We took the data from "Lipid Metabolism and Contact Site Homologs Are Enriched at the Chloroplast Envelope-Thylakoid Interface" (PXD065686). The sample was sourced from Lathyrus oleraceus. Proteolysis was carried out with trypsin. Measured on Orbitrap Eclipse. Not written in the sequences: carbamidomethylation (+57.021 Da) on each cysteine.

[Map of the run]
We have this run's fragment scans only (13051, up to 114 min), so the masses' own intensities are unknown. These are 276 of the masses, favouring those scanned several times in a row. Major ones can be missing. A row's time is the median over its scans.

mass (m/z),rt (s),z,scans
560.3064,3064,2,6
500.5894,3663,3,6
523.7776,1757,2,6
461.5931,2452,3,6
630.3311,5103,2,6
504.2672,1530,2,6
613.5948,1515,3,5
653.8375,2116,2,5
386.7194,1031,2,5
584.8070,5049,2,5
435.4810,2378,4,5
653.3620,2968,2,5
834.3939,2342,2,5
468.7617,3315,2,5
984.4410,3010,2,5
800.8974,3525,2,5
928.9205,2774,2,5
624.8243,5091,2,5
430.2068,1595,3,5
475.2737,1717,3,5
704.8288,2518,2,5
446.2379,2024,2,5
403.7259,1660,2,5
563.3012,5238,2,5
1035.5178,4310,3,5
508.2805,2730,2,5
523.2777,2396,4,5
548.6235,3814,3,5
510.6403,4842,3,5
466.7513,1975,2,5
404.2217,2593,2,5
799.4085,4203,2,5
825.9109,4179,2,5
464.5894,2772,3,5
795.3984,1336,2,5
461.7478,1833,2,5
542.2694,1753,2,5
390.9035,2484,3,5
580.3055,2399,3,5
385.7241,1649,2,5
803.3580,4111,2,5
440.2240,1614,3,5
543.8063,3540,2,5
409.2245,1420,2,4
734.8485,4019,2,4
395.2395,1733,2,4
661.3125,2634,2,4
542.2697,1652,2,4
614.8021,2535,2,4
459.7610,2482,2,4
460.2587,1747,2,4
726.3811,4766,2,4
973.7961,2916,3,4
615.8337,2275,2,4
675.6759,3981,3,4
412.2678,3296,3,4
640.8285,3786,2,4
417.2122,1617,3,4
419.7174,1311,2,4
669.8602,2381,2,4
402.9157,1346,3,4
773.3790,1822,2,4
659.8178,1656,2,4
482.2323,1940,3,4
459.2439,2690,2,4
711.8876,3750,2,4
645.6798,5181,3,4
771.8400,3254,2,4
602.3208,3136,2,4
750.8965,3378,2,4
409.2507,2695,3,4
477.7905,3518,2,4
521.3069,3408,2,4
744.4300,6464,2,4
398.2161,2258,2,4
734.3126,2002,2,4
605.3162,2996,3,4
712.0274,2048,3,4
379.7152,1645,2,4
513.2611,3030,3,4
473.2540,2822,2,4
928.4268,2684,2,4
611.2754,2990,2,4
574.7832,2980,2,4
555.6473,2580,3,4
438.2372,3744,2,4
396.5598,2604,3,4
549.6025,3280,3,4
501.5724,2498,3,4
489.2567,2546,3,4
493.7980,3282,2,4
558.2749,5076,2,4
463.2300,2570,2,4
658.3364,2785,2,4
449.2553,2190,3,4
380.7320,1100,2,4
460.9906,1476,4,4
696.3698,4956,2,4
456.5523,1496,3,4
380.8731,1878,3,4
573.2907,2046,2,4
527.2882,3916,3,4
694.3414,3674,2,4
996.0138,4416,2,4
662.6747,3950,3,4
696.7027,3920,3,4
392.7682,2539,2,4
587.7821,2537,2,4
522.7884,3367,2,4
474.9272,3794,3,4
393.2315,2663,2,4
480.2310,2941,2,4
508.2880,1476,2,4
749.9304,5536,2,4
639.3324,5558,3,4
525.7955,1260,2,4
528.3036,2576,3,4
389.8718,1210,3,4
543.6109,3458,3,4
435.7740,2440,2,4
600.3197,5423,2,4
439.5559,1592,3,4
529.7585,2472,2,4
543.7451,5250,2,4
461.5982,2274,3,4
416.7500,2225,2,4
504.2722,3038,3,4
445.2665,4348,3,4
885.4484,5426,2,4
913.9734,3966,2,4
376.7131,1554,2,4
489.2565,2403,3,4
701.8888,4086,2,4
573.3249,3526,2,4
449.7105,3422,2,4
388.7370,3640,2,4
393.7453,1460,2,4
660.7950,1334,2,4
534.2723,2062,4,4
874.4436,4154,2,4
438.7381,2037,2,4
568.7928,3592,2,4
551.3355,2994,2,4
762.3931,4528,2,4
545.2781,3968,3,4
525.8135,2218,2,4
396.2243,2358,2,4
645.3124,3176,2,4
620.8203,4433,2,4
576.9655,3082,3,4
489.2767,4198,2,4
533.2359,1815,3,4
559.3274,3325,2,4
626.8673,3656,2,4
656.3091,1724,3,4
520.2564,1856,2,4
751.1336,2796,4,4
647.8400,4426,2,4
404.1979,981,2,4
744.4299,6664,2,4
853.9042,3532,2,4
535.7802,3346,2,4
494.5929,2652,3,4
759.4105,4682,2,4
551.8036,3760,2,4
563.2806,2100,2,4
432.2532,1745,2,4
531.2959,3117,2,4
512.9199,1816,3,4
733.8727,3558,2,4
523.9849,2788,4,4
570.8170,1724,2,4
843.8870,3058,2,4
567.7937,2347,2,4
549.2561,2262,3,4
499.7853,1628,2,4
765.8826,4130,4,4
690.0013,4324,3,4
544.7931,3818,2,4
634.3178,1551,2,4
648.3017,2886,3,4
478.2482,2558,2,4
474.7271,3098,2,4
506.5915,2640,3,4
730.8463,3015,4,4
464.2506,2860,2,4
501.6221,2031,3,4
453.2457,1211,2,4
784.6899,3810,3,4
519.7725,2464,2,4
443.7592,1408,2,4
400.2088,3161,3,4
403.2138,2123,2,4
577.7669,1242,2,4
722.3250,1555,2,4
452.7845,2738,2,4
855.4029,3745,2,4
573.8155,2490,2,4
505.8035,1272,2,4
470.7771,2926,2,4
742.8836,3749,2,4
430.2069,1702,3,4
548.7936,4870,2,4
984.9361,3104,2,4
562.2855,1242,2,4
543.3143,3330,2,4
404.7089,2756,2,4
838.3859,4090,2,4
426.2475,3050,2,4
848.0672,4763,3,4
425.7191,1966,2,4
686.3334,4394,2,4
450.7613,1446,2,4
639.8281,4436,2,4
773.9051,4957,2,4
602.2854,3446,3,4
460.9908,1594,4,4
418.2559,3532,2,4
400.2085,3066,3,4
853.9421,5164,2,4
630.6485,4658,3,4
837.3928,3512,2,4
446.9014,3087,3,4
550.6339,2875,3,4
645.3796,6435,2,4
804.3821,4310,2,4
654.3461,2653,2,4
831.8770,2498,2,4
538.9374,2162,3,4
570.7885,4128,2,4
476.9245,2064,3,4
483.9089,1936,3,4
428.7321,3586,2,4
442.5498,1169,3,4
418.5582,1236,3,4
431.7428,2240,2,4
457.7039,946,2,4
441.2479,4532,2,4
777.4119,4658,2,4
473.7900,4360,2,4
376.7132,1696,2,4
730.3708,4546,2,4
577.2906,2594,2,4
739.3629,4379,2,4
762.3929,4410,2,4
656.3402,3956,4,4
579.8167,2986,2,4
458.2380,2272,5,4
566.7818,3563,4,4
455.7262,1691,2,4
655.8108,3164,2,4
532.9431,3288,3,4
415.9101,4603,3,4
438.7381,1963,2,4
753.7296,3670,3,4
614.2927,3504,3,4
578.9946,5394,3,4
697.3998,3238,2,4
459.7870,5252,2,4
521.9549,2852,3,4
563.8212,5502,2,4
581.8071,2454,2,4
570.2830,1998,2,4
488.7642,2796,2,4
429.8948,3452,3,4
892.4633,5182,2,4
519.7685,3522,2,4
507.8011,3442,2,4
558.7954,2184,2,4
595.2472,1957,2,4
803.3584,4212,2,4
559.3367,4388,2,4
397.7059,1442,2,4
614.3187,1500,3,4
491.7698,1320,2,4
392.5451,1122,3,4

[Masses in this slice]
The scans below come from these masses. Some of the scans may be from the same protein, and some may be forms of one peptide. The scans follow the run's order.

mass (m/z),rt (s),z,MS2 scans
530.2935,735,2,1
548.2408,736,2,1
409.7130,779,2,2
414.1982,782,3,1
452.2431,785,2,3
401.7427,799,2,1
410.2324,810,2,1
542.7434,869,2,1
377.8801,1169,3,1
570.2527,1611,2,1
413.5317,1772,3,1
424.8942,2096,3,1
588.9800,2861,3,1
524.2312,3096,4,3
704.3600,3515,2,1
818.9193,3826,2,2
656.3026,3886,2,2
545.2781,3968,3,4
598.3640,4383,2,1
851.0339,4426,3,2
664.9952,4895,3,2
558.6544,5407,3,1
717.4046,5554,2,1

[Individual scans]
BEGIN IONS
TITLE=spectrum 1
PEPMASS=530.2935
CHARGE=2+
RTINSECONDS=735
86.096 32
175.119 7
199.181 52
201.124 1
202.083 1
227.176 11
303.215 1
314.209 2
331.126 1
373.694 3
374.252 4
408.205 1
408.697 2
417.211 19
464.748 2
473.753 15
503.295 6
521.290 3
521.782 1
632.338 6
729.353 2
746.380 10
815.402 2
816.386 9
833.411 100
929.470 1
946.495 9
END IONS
Interpretation: IISNEEAKR (confident)
Protein: NAD(P)-binding domain-containing protein (KIW84_075688, A0A9D4ZZT6)
Assigned peaks:
175.119 y1
303.215 y2
374.252 y3
503.295 y4
632.338 y5
746.380 y6
373.694 y6++
833.411 y7
417.211 y7++
946.495 y8
473.753 y8++
227.176 b2
314.209 b3
729.353 y6-NH3
815.402 y7-H2O
816.386 y7-NH3
408.205 y7-H2O++
408.697 y7-NH3++
929.470 y8-NH3
464.748 y8-H2O++
199.181 a2
521.290 prec-H2O++
521.782 prec-NH3++
201.124 internal IS
202.083 internal SN
331.126 internal SNE
86.096 imm. L/I

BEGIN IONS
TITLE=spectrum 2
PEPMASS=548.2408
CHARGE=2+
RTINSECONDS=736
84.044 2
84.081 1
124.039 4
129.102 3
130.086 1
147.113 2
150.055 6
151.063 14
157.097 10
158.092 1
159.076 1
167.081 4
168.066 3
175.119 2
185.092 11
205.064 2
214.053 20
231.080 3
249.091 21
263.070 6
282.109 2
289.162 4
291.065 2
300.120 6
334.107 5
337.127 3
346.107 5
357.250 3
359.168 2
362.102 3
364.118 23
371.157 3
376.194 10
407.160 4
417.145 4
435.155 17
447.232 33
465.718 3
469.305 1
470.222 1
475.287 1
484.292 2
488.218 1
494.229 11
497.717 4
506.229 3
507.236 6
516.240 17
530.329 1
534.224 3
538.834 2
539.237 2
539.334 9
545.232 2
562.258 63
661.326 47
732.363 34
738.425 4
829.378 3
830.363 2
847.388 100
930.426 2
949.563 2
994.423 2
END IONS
Interpretation: TM(ox)DAVDASGGR (confident)
Protein: Iron-sulfur cluster biosynthesis family protein (KIW84_035019, A0A9D4Y1R8)
Assigned peaks:
175.119 y1
289.162 y3
376.194 y4
447.232 y5
562.258 y6
661.326 y7
732.363 y8
847.388 y9
994.423 y10
497.717 y10++
249.091 b2
364.118 b3
435.155 b4
534.224 b5
158.092 y1-NH3
359.168 y4-NH3
545.232 y6-NH3
829.378 y9-H2O
830.363 y9-NH3
930.426 y10-CH4SO
465.718 y10-CH4SO++
185.092 b2-CH4SO
231.080 b2-H2O
300.120 b3-CH4SO
346.107 b3-H2O
371.157 b4-CH4SO
417.145 b4-H2O
470.222 b5-CH4SO
407.160 a4
506.229 a5
516.240 prec-CH4SO++
539.237 prec-H2O++
159.076 internal AS
263.070 internal M(ox)D
334.107 internal M(ox)DA

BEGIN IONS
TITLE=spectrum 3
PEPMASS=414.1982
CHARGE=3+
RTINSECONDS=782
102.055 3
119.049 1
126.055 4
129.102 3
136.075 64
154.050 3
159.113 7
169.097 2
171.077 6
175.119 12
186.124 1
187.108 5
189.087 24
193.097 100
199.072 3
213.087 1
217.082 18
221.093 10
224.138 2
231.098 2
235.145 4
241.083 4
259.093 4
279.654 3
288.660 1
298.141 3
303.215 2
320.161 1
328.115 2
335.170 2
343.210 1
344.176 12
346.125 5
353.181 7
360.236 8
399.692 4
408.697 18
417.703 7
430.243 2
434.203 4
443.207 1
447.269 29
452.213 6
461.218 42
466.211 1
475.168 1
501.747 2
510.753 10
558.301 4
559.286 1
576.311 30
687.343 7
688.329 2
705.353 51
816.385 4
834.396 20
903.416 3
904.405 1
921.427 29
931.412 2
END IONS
Interpretation: GYVSEEESGKR (confident)
Protein: Protochlorophyllide reductase, chloroplastic (3PCR, Q01289)
Assigned peaks:
175.119 y1
303.215 y2
360.236 y3
447.269 y4
224.138 y4++
576.311 y5
288.660 y5++
705.353 y6
353.181 y6++
834.396 y7
417.703 y7++
921.427 y8
461.218 y8++
510.753 y9++
221.093 b2
320.161 b3
343.210 y3-NH3
430.243 y4-NH3
558.301 y5-H2O
559.286 y5-NH3
279.654 y5-H2O++
687.343 y6-H2O
688.329 y6-NH3
344.176 y6-H2O++
816.385 y7-H2O
408.697 y7-H2O++
903.416 y8-H2O
904.405 y8-NH3
452.213 y8-H2O++
501.747 y9-H2O++
193.097 a2
159.113 internal VS-CO
169.097 internal VS-H2O
186.124 internal GK
187.108 internal VS
189.087 internal SE-CO
199.072 internal SE-H2O
217.082 internal SE
231.098 internal EE-CO
241.083 internal EE-H2O
259.093 internal EE
328.115 internal SEE-H2O
346.125 internal SEE
475.168 internal SEEE
102.055 imm. E
136.075 imm. Y

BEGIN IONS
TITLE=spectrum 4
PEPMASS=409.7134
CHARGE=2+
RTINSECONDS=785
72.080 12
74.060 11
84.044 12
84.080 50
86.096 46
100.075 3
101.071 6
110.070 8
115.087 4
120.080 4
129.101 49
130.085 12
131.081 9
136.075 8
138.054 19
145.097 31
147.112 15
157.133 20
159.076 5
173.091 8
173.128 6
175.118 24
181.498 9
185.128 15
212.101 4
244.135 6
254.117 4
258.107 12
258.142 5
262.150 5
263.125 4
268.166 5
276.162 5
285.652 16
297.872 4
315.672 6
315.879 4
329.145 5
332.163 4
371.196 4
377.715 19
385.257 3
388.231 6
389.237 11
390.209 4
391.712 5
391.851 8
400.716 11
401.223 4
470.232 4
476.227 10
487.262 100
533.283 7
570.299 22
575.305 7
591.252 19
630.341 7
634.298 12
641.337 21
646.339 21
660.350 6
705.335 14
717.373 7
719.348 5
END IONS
Interpretation: LAM(ox)PNTR (confident)
Protein: ATP-dependent Clp protease proteolytic subunit (KIW84_024125, A0A9D4YKP0)
Assigned peaks:
175.118 y1
276.162 y2
390.209 y3
487.262 y4
244.135 y4++
634.298 y5
705.335 y6
185.128 b2
332.163 b3
470.232 y4-NH3
570.299 y5-CH4SO
641.337 y6-CH4SO
268.166 b3-CH4SO
157.133 a2
377.715 prec-CH4SO++
74.060 imm. T
86.096 imm. L/I

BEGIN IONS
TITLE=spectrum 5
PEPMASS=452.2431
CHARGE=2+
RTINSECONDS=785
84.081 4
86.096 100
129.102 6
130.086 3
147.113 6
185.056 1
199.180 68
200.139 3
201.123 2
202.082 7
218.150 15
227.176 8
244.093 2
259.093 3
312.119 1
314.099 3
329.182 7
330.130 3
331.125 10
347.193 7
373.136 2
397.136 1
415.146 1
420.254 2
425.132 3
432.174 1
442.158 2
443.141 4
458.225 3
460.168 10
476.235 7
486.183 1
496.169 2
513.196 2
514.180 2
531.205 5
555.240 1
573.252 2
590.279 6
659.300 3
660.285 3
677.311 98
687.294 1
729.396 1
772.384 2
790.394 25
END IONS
Relative to scan 1, this peptide measures about 156.10 Da lighter. Shared peaks include that scan's b2. Shifted by that mass: that scan's y2 to 147.113 (y1 here), y3 to 218.150 (y2 here), y4 to 347.193 (y3 here), y5 to 476.235 (y4 here), y6 to 590.279 (y5 here).
Interpretation: IISNEEAK (confident)
Protein: NAD(P)-binding domain-containing protein (KIW84_075688, A0A9D4ZZT6)
Assigned peaks:
147.113 y1
218.150 y2
347.193 y3
476.235 y4
590.279 y5
677.311 y6
790.394 y7
227.176 b2
129.102 y1-H2O
130.086 y1-NH3
200.139 y2-H2O
201.123 y2-NH3
329.182 y3-H2O
458.225 y4-H2O
573.252 y5-NH3
659.300 y6-H2O
660.285 y6-NH3
772.384 y7-H2O
199.180 a2
202.082 internal SN
244.093 internal NE
259.093 internal EE
312.119 internal EEA-H2O
330.130 internal EEA
331.125 internal SNE
373.136 internal NEE
460.168 internal SNEE
84.081 imm. K-NH3
86.096 imm. L/I

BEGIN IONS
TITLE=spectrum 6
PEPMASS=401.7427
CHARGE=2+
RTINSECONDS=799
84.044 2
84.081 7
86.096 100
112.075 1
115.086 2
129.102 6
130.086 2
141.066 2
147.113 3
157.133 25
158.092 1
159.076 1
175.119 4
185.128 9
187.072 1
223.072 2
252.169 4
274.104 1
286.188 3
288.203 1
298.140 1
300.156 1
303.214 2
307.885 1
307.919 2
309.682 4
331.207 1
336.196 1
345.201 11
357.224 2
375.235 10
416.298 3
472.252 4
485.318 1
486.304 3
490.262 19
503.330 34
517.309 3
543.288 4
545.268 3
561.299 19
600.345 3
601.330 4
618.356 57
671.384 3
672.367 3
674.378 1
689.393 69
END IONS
Interpretation: IADSLRK (confident)
Protein: Small multi-drug export (KIW84_023451, A0A9D4YIX2)
Assigned peaks:
147.113 y1
303.214 y2
416.298 y3
503.330 y4
252.169 y4++
618.356 y5
309.682 y5++
689.393 y6
345.201 y6++
185.128 b2
300.156 b3
129.102 y1-H2O
130.086 y1-NH3
286.188 y2-NH3
485.318 y4-H2O
486.304 y4-NH3
600.345 y5-H2O
601.330 y5-NH3
671.384 y6-H2O
672.367 y6-NH3
336.196 y6-H2O++
157.133 a2
159.076 internal AD-CO
187.072 internal AD
274.104 internal ADS
357.224 internal SLR
472.252 internal DSLR
84.081 imm. K-NH3
86.096 imm. L/I

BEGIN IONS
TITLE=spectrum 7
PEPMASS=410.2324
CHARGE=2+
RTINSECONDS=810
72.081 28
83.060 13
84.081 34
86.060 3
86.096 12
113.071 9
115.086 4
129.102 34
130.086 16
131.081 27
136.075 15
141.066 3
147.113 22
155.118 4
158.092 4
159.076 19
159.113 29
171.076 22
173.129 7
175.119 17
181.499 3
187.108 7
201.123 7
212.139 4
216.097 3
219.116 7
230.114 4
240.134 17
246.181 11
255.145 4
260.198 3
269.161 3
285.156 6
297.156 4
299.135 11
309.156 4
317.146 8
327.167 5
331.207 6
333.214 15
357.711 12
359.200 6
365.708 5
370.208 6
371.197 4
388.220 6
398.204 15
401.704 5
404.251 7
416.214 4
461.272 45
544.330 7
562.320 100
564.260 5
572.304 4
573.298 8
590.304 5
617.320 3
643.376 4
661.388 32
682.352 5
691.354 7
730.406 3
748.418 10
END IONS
Interpretation: ASVTGASVK (confident)
Protein: glucose-6-phosphate 1-epimerase (KIW84_024598, A0A9D4YKK9)
Assigned peaks:
147.113 y1
246.181 y2
333.214 y3
404.251 y4
461.272 y5
562.320 y6
661.388 y7
748.418 y8
159.076 b2
416.214 b5
129.102 y1-H2O
130.086 y1-NH3
643.376 y7-H2O
730.406 y8-H2O
365.708 y8-H2O++
141.066 b2-H2O
240.134 b3-H2O
398.204 b5-H2O
131.081 a2
388.220 a5
159.113 internal SV-CO
173.129 internal VT-CO
187.108 internal SV
201.123 internal VT
216.097 internal GAS
230.114 internal TGA
317.146 internal TGAS
72.081 imm. V
84.081 imm. K-NH3

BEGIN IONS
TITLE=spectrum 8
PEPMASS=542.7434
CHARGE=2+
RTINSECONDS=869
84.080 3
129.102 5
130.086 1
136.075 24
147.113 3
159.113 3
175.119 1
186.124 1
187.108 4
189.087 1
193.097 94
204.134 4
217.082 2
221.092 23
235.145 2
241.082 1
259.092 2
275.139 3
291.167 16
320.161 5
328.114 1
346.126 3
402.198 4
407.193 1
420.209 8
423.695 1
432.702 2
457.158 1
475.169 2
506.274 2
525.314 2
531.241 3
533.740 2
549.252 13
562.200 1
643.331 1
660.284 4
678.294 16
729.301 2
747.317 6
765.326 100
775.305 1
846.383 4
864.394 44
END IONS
Compared with scan 3, this peptide measures about 156.10 Da lighter. Recurring here: scan 3's b2 and b3. Moved by the same mass: scan 3's y2 to 147.113 (y1 here), y3 to 204.134 (y2 here), y4 to 291.167 (y3 here), y5 to 420.209 (y4 here), y6 to 549.252 (y5 here).
Interpretation: GYVSEEESGK (confident)
Protein: Protochlorophyllide reductase, chloroplastic (3PCR, Q01289)
Assigned peaks:
147.113 y1
204.134 y2
291.167 y3
420.209 y4
549.252 y5
678.294 y6
765.326 y7
864.394 y8
432.702 y8++
221.092 b2
320.161 b3
407.193 b4
129.102 y1-H2O
130.086 y1-NH3
186.124 y2-H2O
187.108 y2-NH3
402.198 y4-H2O
531.241 y5-H2O
660.284 y6-H2O
747.317 y7-H2O
846.383 y8-H2O
423.695 y8-H2O++
193.097 a2
533.740 prec-H2O++
189.087 internal SE-CO
217.082 internal SE
241.082 internal EE-H2O
259.092 internal EE
328.114 internal SEE-H2O
346.126 internal SEE
475.169 internal SEEE
84.080 imm. K-NH3
136.075 imm. Y

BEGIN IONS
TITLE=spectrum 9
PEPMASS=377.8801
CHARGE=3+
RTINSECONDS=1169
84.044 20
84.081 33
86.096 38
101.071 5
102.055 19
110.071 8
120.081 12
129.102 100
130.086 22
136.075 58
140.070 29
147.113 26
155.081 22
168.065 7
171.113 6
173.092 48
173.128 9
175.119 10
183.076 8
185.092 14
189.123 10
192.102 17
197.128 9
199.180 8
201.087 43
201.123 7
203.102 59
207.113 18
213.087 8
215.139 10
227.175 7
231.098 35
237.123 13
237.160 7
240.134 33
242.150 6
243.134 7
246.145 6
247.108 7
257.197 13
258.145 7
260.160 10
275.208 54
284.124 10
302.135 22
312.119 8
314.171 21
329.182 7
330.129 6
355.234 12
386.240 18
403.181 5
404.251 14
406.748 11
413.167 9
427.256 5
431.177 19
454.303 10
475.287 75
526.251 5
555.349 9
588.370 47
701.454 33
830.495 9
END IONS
Interpretation: TEAELLAEKK (confident)
Protein: Malate dehydrogenase [NADP], chloroplastic (P21528)
Assigned peaks:
147.113 y1
275.208 y2
404.251 y3
475.287 y4
588.370 y5
701.454 y6
830.495 y7
231.098 b2
302.135 b3
431.177 b4
129.102 y1-H2O
130.086 y1-NH3
257.197 y2-H2O
386.240 y3-H2O
406.748 y7-H2O++
213.087 b2-H2O
284.124 b3-H2O
413.167 b4-H2O
526.251 b5-H2O
203.102 a2
403.181 a4
173.092 internal EA-CO
183.076 internal EA-H2O
199.180 internal LL-CO
201.087 internal EA
215.139 internal EL-CO
227.175 internal LL
240.134 internal EK-H2O
243.134 internal EL
258.145 internal EK
312.119 internal EAE-H2O
314.171 internal AEL
329.182 internal AEK
330.129 internal EAE
427.256 internal AELL
84.044 imm. E-H2O
84.081 imm. K-NH3
86.096 imm. L/I
102.055 imm. E

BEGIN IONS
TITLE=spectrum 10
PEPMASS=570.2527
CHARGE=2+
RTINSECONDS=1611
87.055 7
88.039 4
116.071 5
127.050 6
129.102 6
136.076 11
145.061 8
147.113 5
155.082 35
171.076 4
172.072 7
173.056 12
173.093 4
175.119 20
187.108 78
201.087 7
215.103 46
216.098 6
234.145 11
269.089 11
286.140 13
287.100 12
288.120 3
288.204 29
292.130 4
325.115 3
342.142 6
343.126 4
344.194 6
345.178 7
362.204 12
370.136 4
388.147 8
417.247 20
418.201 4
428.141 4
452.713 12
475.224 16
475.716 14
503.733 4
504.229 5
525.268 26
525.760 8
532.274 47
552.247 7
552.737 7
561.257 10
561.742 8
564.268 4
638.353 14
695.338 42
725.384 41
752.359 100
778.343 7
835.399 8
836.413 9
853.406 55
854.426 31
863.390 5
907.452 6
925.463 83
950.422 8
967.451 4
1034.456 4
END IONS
Interpretation: unidentified

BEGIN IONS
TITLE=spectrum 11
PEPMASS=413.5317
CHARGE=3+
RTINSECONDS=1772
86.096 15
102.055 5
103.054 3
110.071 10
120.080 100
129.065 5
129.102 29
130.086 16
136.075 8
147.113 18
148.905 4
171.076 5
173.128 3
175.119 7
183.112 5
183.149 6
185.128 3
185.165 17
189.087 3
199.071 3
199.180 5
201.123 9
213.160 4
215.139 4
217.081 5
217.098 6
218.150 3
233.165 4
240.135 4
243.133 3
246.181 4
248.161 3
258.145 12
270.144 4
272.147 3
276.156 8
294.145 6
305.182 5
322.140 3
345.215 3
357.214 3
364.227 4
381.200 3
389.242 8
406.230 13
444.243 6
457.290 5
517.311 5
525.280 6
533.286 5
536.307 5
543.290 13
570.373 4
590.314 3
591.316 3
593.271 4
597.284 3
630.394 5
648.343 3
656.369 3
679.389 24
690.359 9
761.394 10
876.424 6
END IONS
Interpretation: FNTDAFHTGTK (confident)
Protein: AIG1-type G domain-containing protein (KIW84_050072, A0A9D4WIU8)
Assigned peaks:
147.113 y1
248.161 y2
305.182 y3
406.230 y4
543.290 y5
272.147 y5++
690.359 y6
761.394 y7
381.200 y7++
876.424 y8
129.102 y1-H2O
130.086 y1-NH3
525.280 y5-H2O
189.087 internal TD-CO
199.071 internal TD-H2O
217.081 internal TD
110.071 imm. H
120.080 imm. F

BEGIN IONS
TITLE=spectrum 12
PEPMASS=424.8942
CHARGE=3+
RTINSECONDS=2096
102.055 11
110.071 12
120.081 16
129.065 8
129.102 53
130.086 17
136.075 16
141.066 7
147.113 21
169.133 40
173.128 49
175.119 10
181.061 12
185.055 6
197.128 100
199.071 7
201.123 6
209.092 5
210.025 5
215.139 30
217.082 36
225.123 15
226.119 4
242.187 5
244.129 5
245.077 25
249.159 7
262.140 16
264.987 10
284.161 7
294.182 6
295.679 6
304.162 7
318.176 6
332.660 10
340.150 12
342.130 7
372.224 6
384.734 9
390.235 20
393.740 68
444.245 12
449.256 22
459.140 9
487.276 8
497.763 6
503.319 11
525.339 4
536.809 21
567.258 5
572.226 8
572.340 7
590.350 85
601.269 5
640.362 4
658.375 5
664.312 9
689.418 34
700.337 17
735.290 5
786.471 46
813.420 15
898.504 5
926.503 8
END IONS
Interpretation: ELDEPVSLKDK (confident)
Protein: Calnexin homolog (KIW84_071049, A0A9D4ZT44)
Assigned peaks:
147.113 y1
262.140 y2
390.235 y3
503.319 y4
590.350 y5
295.679 y5++
689.418 y6
786.471 y7
393.740 y7++
129.102 y1-H2O
130.086 y1-NH3
244.129 y2-H2O
372.224 y3-H2O
572.340 y5-H2O
384.734 y7-H2O++
449.256 y8-H2O++
225.123 b2-H2O
340.150 b3-H2O
497.763 b9-NH3++
102.055 a1
215.139 a2
169.133 internal PV-CO
173.128 internal SL-CO
197.128 internal PV
201.123 internal SL
217.082 internal DE-CO
242.187 internal LK
245.077 internal DE
284.161 internal PVS
342.130 internal DEP
444.245 internal SLKD
525.339 internal PVSLK
640.362 internal PVSLKD

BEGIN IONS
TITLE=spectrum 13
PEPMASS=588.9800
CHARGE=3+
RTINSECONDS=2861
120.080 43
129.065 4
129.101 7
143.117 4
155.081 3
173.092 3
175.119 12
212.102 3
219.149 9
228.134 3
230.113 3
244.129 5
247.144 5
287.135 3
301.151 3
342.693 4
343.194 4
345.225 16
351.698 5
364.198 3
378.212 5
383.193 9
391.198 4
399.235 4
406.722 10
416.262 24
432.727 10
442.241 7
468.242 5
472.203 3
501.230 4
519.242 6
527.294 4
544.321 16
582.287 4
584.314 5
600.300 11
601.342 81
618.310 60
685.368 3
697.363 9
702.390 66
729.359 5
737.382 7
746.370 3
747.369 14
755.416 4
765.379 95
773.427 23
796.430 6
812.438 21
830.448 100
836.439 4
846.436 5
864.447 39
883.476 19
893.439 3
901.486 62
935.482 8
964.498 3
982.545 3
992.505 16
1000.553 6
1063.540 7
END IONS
Interpretation: KDSSTVFVAGATGQAGIR (confident)
Protein: NAD(P)-binding domain-containing protein (KIW84_075688, A0A9D4ZZT6)
Assigned peaks:
175.119 y1
345.225 y3
416.262 y4
544.321 y5
601.342 y6
702.390 y7
351.698 y7++
773.427 y8
830.448 y9
901.486 y10
1000.553 y11
244.129 b2
519.242 b5
618.310 b6
765.379 b7
383.193 b7++
864.447 b8
432.727 b8++
935.482 b9
468.242 b9++
992.505 b10
1063.540 b11
399.235 y4-NH3
527.294 y5-NH3
584.314 y6-NH3
685.368 y7-NH3
342.693 y7-H2O++
755.416 y8-H2O
378.212 y8-H2O++
812.438 y9-H2O
406.722 y9-H2O++
883.476 y10-H2O
442.241 y10-H2O++
982.545 y11-H2O
501.230 b5-H2O
600.300 b6-H2O
747.369 b7-H2O
846.436 b8-H2O
737.382 a7
129.065 internal AG
155.081 internal AT-H2O
173.092 internal AT
212.102 internal GAT-H2O
219.149 internal VF-CO
228.134 internal VAG
230.113 internal GAT
247.144 internal VF
287.135 internal TGQ
301.151 internal AGAT
120.080 imm. F

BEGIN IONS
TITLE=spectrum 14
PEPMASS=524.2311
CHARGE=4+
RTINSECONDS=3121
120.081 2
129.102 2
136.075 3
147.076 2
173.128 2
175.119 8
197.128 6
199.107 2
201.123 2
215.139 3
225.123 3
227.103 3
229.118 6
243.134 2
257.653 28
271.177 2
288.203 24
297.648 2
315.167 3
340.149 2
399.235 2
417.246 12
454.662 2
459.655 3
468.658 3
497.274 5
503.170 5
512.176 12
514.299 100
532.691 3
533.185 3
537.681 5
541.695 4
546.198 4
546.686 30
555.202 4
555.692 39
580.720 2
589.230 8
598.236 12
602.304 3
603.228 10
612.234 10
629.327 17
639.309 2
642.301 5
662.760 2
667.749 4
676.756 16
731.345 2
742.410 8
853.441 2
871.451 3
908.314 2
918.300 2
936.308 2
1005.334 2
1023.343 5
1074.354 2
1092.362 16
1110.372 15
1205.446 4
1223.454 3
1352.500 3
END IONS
Interpretation: SSN(deam)HNHDDDSIEIDPELR (possible); SSNHN(deam)HDDDSIEIDPELR (possible)
These differ only in where the modification sits.
Protein: Uncharacterized protein (KIW84_076220, A0A9D4VXI3)
Assigned peaks for the leading candidate:
175.119 y1
288.203 y2
417.246 y3
514.299 y4
257.653 y4++
629.327 y5
315.167 y5++
742.410 y6
871.451 y7
908.314 b8
454.662 b8++
1023.343 b9
512.176 b9++
1110.372 b10
555.692 b10++
1223.454 b11
612.234 b11++
1352.500 b12
676.756 b12++
271.177 y2-NH3
399.235 y3-H2O
497.274 y4-NH3
853.441 y7-H2O
1005.334 b9-H2O
503.170 b9-H2O++
1092.362 b10-H2O
546.686 b10-H2O++
1205.446 b11-H2O
603.228 b11-H2O++
667.749 b12-H2O++
147.076 a2
173.128 internal SI-CO
199.107 internal PE-CO
201.123 internal SI
215.139 internal IE-CO
225.123 internal IE-H2O
227.103 internal PE
229.118 internal ID
243.134 internal IE

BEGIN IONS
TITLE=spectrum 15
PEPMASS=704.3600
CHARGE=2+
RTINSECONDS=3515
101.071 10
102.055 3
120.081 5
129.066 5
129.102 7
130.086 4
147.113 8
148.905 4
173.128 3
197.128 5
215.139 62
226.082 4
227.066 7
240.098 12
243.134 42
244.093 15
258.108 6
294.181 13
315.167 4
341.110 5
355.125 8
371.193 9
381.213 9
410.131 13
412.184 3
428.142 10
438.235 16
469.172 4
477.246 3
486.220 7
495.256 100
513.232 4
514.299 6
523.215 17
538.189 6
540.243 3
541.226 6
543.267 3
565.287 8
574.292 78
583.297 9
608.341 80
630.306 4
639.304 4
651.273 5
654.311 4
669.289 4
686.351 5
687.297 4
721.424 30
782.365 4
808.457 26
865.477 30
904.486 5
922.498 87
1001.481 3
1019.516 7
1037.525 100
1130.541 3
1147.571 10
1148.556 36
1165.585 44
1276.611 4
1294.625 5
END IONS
Interpretation: unidentified

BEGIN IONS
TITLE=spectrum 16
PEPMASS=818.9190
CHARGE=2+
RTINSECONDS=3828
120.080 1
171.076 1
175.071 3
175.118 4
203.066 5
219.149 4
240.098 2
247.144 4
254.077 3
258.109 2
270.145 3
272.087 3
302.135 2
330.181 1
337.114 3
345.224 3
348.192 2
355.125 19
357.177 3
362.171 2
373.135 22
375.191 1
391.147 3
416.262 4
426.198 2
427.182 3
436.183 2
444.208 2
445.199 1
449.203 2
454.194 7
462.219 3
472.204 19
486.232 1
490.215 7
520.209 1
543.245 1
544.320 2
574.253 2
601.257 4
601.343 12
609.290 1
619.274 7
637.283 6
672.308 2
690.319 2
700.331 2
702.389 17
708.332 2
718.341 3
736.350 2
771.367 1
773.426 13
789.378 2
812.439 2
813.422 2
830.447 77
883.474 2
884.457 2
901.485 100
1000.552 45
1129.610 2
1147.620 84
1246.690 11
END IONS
Relative to scan 13, this peptide measures about 128.09 Da lighter. Recurring here: that scan's y4, y5, y6, y7, y8, y9, y10 and y11. Moved by the same mass: that scan's b5 to 391.147 (b4 here), b6 to 490.215 (b5 here), b7 to 637.283 (b6 here), b8 to 736.350 (b7 here).
Interpretation: DSSTVFVAGATGQAGIR (confident)
Protein: NAD(P)-binding domain-containing protein (KIW84_075688, A0A9D4ZZT6)
Assigned peaks:
175.118 y1
345.224 y3
416.262 y4
544.320 y5
601.343 y6
702.389 y7
773.426 y8
830.447 y9
901.485 y10
1000.552 y11
1147.620 y12
1246.690 y13
203.066 b2
391.147 b4
490.215 b5
637.283 b6
736.350 b7
812.439 y9-H2O
813.422 y9-NH3
883.474 y10-H2O
884.457 y10-NH3
1129.610 y12-H2O
272.087 b3-H2O
373.135 b4-H2O
472.204 b5-H2O
619.274 b6-H2O
718.341 b7-H2O
789.378 b8-H2O
175.071 a2
462.219 a5
609.290 a6
219.149 internal VF-CO
247.144 internal VF
330.181 internal TVF-H2O
348.192 internal TVF
120.080 imm. F

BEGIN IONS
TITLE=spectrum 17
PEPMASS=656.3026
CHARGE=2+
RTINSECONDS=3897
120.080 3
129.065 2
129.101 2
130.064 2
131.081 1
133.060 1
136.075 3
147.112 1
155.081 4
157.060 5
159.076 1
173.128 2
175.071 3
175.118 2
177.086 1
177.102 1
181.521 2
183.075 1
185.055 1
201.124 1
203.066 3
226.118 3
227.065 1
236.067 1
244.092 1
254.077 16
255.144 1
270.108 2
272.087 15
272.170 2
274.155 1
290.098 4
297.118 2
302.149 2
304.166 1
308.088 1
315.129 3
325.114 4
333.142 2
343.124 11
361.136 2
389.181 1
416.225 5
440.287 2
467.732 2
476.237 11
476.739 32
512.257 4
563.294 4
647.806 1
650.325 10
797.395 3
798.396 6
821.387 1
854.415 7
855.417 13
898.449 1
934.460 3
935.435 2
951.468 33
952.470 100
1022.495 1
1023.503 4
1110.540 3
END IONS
Interpretation: N(deam)SSAPGFSFGSPR (confident)
Protein: NAD(P)-binding domain-containing protein (KIW84_075688, A0A9D4ZZT6)
Assigned peaks:
175.118 y1
272.170 y2
416.225 y4
563.294 y5
650.325 y6
797.395 y7
854.415 y8
951.468 y9
476.237 y9++
1022.495 y10
203.066 b2
290.098 b3
361.136 b4
255.144 y2-NH3
185.055 b2-H2O
272.087 b3-H2O
343.124 b4-H2O
175.071 a2
333.142 a4
226.118 internal APG
302.149 internal PGF
389.181 internal PGFS
120.080 imm. F

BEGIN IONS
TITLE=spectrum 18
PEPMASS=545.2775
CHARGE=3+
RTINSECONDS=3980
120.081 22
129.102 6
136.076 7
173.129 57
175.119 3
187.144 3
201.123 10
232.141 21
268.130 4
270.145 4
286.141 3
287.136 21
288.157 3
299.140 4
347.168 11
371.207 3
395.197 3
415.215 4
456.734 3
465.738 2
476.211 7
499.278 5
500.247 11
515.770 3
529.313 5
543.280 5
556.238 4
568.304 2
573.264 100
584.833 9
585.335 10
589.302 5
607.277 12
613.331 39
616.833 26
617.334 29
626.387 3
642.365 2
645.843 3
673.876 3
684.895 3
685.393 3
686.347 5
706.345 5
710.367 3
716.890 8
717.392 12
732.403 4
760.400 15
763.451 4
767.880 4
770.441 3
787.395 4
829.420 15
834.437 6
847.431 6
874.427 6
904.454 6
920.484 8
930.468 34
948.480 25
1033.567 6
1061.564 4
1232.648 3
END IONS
Interpretation: RVDELFSTIPEDGR (confident)
Protein: NAD(P)-binding domain-containing protein (KIW84_075688, A0A9D4ZZT6)
Assigned peaks:
175.119 y1
232.141 y2
347.168 y3
476.211 y4
573.264 y5
287.136 y5++
686.347 y6
787.395 y7
874.427 y8
371.207 b3
500.247 b4
613.331 b5
760.400 b6
847.431 b7
948.480 b8
1061.564 b9
556.238 y5-NH3
120.081 b2-NH3++
829.420 b7-H2O
415.215 b7-H2O++
930.468 b8-H2O
465.738 b8-H2O++
585.335 a5
732.403 a6
920.484 a8
1033.567 a9
Probable second peptide in the scan: SLSLPSTIKVPDM(ox)TK (3+, m/z 544.97): b2 201.123, b3 288.157, y3 395.197, y5 607.277, y6 706.345, y7 834.437

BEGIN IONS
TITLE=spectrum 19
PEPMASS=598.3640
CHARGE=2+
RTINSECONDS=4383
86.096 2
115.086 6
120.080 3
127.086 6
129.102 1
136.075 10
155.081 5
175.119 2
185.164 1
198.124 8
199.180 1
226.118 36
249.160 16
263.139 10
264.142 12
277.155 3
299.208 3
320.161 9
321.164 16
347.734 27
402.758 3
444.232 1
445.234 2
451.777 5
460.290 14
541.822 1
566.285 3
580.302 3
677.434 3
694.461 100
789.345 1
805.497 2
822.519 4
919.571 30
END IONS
Interpretation: LYPQPPVLIR (confident)
Protein: Protein LUTEIN DEFICIENT 5, chloroplastic (KIW84_033458, A0A9D4XWY2)
Assigned peaks:
175.119 y1
299.208 y5++
694.461 y6
347.734 y6++
822.519 y7
919.571 y8
460.290 y8++
541.822 y9++
277.155 b2
677.434 y6-NH3
805.497 y7-NH3
451.777 y8-NH3++
249.160 a2
198.124 internal PQ-CO
226.118 internal PQ
86.096 imm. L/I
136.075 imm. Y

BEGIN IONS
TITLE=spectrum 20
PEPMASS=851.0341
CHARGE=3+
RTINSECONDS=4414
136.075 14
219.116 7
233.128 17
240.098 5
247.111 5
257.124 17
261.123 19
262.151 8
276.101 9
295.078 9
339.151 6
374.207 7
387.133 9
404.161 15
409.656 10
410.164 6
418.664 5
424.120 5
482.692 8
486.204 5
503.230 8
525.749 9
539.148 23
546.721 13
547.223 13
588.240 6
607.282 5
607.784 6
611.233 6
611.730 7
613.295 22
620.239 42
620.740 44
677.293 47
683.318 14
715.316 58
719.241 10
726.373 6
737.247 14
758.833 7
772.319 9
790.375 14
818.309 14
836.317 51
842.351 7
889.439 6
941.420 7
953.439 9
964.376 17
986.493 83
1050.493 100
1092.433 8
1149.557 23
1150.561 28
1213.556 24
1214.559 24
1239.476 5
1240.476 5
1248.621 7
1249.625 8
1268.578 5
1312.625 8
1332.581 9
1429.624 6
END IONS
Interpretation: none found

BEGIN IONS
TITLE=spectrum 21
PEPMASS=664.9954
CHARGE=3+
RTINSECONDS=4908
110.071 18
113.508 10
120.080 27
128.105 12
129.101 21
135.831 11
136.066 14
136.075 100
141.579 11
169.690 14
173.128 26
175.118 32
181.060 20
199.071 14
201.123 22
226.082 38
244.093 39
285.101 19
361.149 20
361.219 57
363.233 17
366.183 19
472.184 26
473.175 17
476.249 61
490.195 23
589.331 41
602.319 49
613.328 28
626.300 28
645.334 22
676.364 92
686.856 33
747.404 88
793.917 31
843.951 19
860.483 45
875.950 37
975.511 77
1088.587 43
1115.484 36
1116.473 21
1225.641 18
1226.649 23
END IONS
Interpretation: ENYTIM(ox)HLDLASLDSVR (confident)
Protein: Protochlorophyllide reductase, chloroplastic (3PCR, Q01289)
Assigned peaks:
175.118 y1
361.219 y3
476.249 y4
589.331 y5
676.364 y6
747.404 y7
860.483 y8
975.511 y9
1088.587 y10
1225.641 y11
613.328 y11++
686.856 y12++
793.917 y14++
244.093 b2
226.082 b2-H2O
490.195 b4-H2O
1115.484 b9-H2O
1116.473 b9-NH3
173.128 internal SL-CO
201.123 internal SL
285.101 internal M(ox)H
110.071 imm. H
136.075 imm. Y
1226.649 y11 13C

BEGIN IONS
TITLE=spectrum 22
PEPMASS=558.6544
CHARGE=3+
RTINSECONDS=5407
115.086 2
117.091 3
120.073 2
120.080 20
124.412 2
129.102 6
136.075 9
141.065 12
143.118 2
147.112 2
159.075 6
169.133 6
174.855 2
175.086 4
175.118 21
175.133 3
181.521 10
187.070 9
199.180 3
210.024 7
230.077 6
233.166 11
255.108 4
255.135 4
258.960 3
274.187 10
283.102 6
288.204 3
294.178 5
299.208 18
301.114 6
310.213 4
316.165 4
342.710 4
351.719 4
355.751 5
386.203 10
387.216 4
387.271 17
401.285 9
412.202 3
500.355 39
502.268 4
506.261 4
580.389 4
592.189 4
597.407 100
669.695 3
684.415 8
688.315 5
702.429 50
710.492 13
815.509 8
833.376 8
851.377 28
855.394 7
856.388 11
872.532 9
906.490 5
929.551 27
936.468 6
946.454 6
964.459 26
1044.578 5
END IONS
Interpretation: IKDDESYILPVLLR (confident)
Protein: Iron-sulfur cluster biosynthesis family protein (KIW84_035019, A0A9D4Y1R8)
Assigned peaks:
175.118 y1
288.204 y2
401.285 y3
500.355 y4
597.407 y5
299.208 y5++
710.492 y6
355.751 y6++
688.315 b6
851.377 b7
964.459 b8
946.454 b8-H2O
936.468 a8
310.213 internal LPV
136.075 imm. Y

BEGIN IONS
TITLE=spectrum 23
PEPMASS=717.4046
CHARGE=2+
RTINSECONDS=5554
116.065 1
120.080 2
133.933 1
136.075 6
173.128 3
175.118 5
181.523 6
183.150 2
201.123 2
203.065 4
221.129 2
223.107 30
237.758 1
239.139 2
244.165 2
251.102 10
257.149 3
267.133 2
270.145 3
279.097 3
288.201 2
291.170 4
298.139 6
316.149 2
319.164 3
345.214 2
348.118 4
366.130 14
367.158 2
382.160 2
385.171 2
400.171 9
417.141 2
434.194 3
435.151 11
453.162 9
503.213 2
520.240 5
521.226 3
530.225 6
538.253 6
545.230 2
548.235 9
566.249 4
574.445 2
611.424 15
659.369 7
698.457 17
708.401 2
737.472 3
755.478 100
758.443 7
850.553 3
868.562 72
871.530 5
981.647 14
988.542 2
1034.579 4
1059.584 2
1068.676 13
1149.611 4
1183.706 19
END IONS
Interpretation: SYDSLLGSPILLR (confident)
Protein: Uncharacterized protein (KIW84_051591, A0A9D4WMH7)
Assigned peaks:
175.118 y1
288.201 y2
611.424 y5
698.457 y6
755.478 y7
868.562 y8
981.647 y9
1068.676 y10
1183.706 y11
251.102 b2
366.130 b3
453.162 b4
566.249 b5
737.472 y7-H2O
850.553 y8-H2O
348.118 b3-H2O
435.151 b4-H2O
548.235 b5-H2O
223.107 a2
538.253 a5
708.401 prec-H2O++
173.128 internal SL-CO
201.123 internal SL
203.065 internal DS
279.097 internal YD
298.139 internal DSL-H2O
316.149 internal DSL
136.075 imm. Y

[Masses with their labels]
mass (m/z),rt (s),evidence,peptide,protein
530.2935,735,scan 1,IISNEEAKR,NAD(P)-binding domain-containing protein (A0A9D4ZZT6)
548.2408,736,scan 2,TM(ox)DAVDASGGR,Iron-sulfur cluster biosynthesis family protein (A0A9D4Y1R8)
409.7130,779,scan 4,LAM(ox)PNTR,ATP-dependent Clp protease proteolytic subunit (A0A9D4YKP0)
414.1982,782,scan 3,GYVSEEESGKR,3PCR
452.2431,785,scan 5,IISNEEAK,NAD(P)-binding domain-containing protein (A0A9D4ZZT6)
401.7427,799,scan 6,IADSLRK,Small multi-drug export (A0A9D4YIX2)
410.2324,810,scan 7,ASVTGASVK,glucose-6-phosphate 1-epimerase (A0A9D4YKK9)
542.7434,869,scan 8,GYVSEEESGK,3PCR
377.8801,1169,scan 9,TEAELLAEKK,"Malate dehydrogenase [NADP], chloroplastic (P21528)"
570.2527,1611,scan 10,unassigned,-
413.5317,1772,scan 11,FNTDAFHTGTK,AIG1-type G domain-containing protein (A0A9D4WIU8)
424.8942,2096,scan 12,ELDEPVSLKDK,Calnexin homolog (A0A9D4ZT44)
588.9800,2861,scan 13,KDSSTVFVAGATGQAGIR,NAD(P)-binding domain-containing protein (A0A9D4ZZT6)
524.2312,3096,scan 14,SSN(deam)HNHDDDSIEIDPELR (site uncertain),Uncharacterized protein (A0A9D4VXI3)
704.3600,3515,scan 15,unassigned,-
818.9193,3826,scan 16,DSSTVFVAGATGQAGIR,NAD(P)-binding domain-containing protein (A0A9D4ZZT6)
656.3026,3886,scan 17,N(deam)SSAPGFSFGSPR,NAD(P)-binding domain-containing protein (A0A9D4ZZT6)
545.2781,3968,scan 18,RVDELFSTIPEDGR,NAD(P)-binding domain-containing protein (A0A9D4ZZT6)
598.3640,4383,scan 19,LYPQPPVLIR,"Protein LUTEIN DEFICIENT 5, chloroplastic (A0A9D4XWY2)"
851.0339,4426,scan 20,unassigned,-
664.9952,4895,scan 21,ENYTIM(ox)HLDLASLDSVR,3PCR
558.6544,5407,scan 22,IKDDESYILPVLLR,Iron-sulfur cluster biosynthesis family protein (A0A9D4Y1R8)
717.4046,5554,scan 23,SYDSLLGSPILLR,Uncharacterized protein (A0A9D4WMH7)

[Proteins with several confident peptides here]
- Scans 1, 5, 13, 16, 17 and 18: 6 peptides of NAD(P)-binding domain-containing protein (KIW84_075688, A0A9D4ZZT6). These scans cover residues 92-104, 106-123, 157-165 and 343-356 of its 503 residues.
- Scans 2 and 22: 2 peptides of Iron-sulfur cluster biosynthesis family protein (KIW84_035019, A0A9D4Y1R8). These scans cover residues 78-88 and 297-310 of its 512 residues.
- Scans 3, 8 and 21: 3 peptides of Protochlorophyllide reductase, chloroplastic (3PCR, Q01289). These scans cover residues 136-152 and 335-345 of its 399 residues.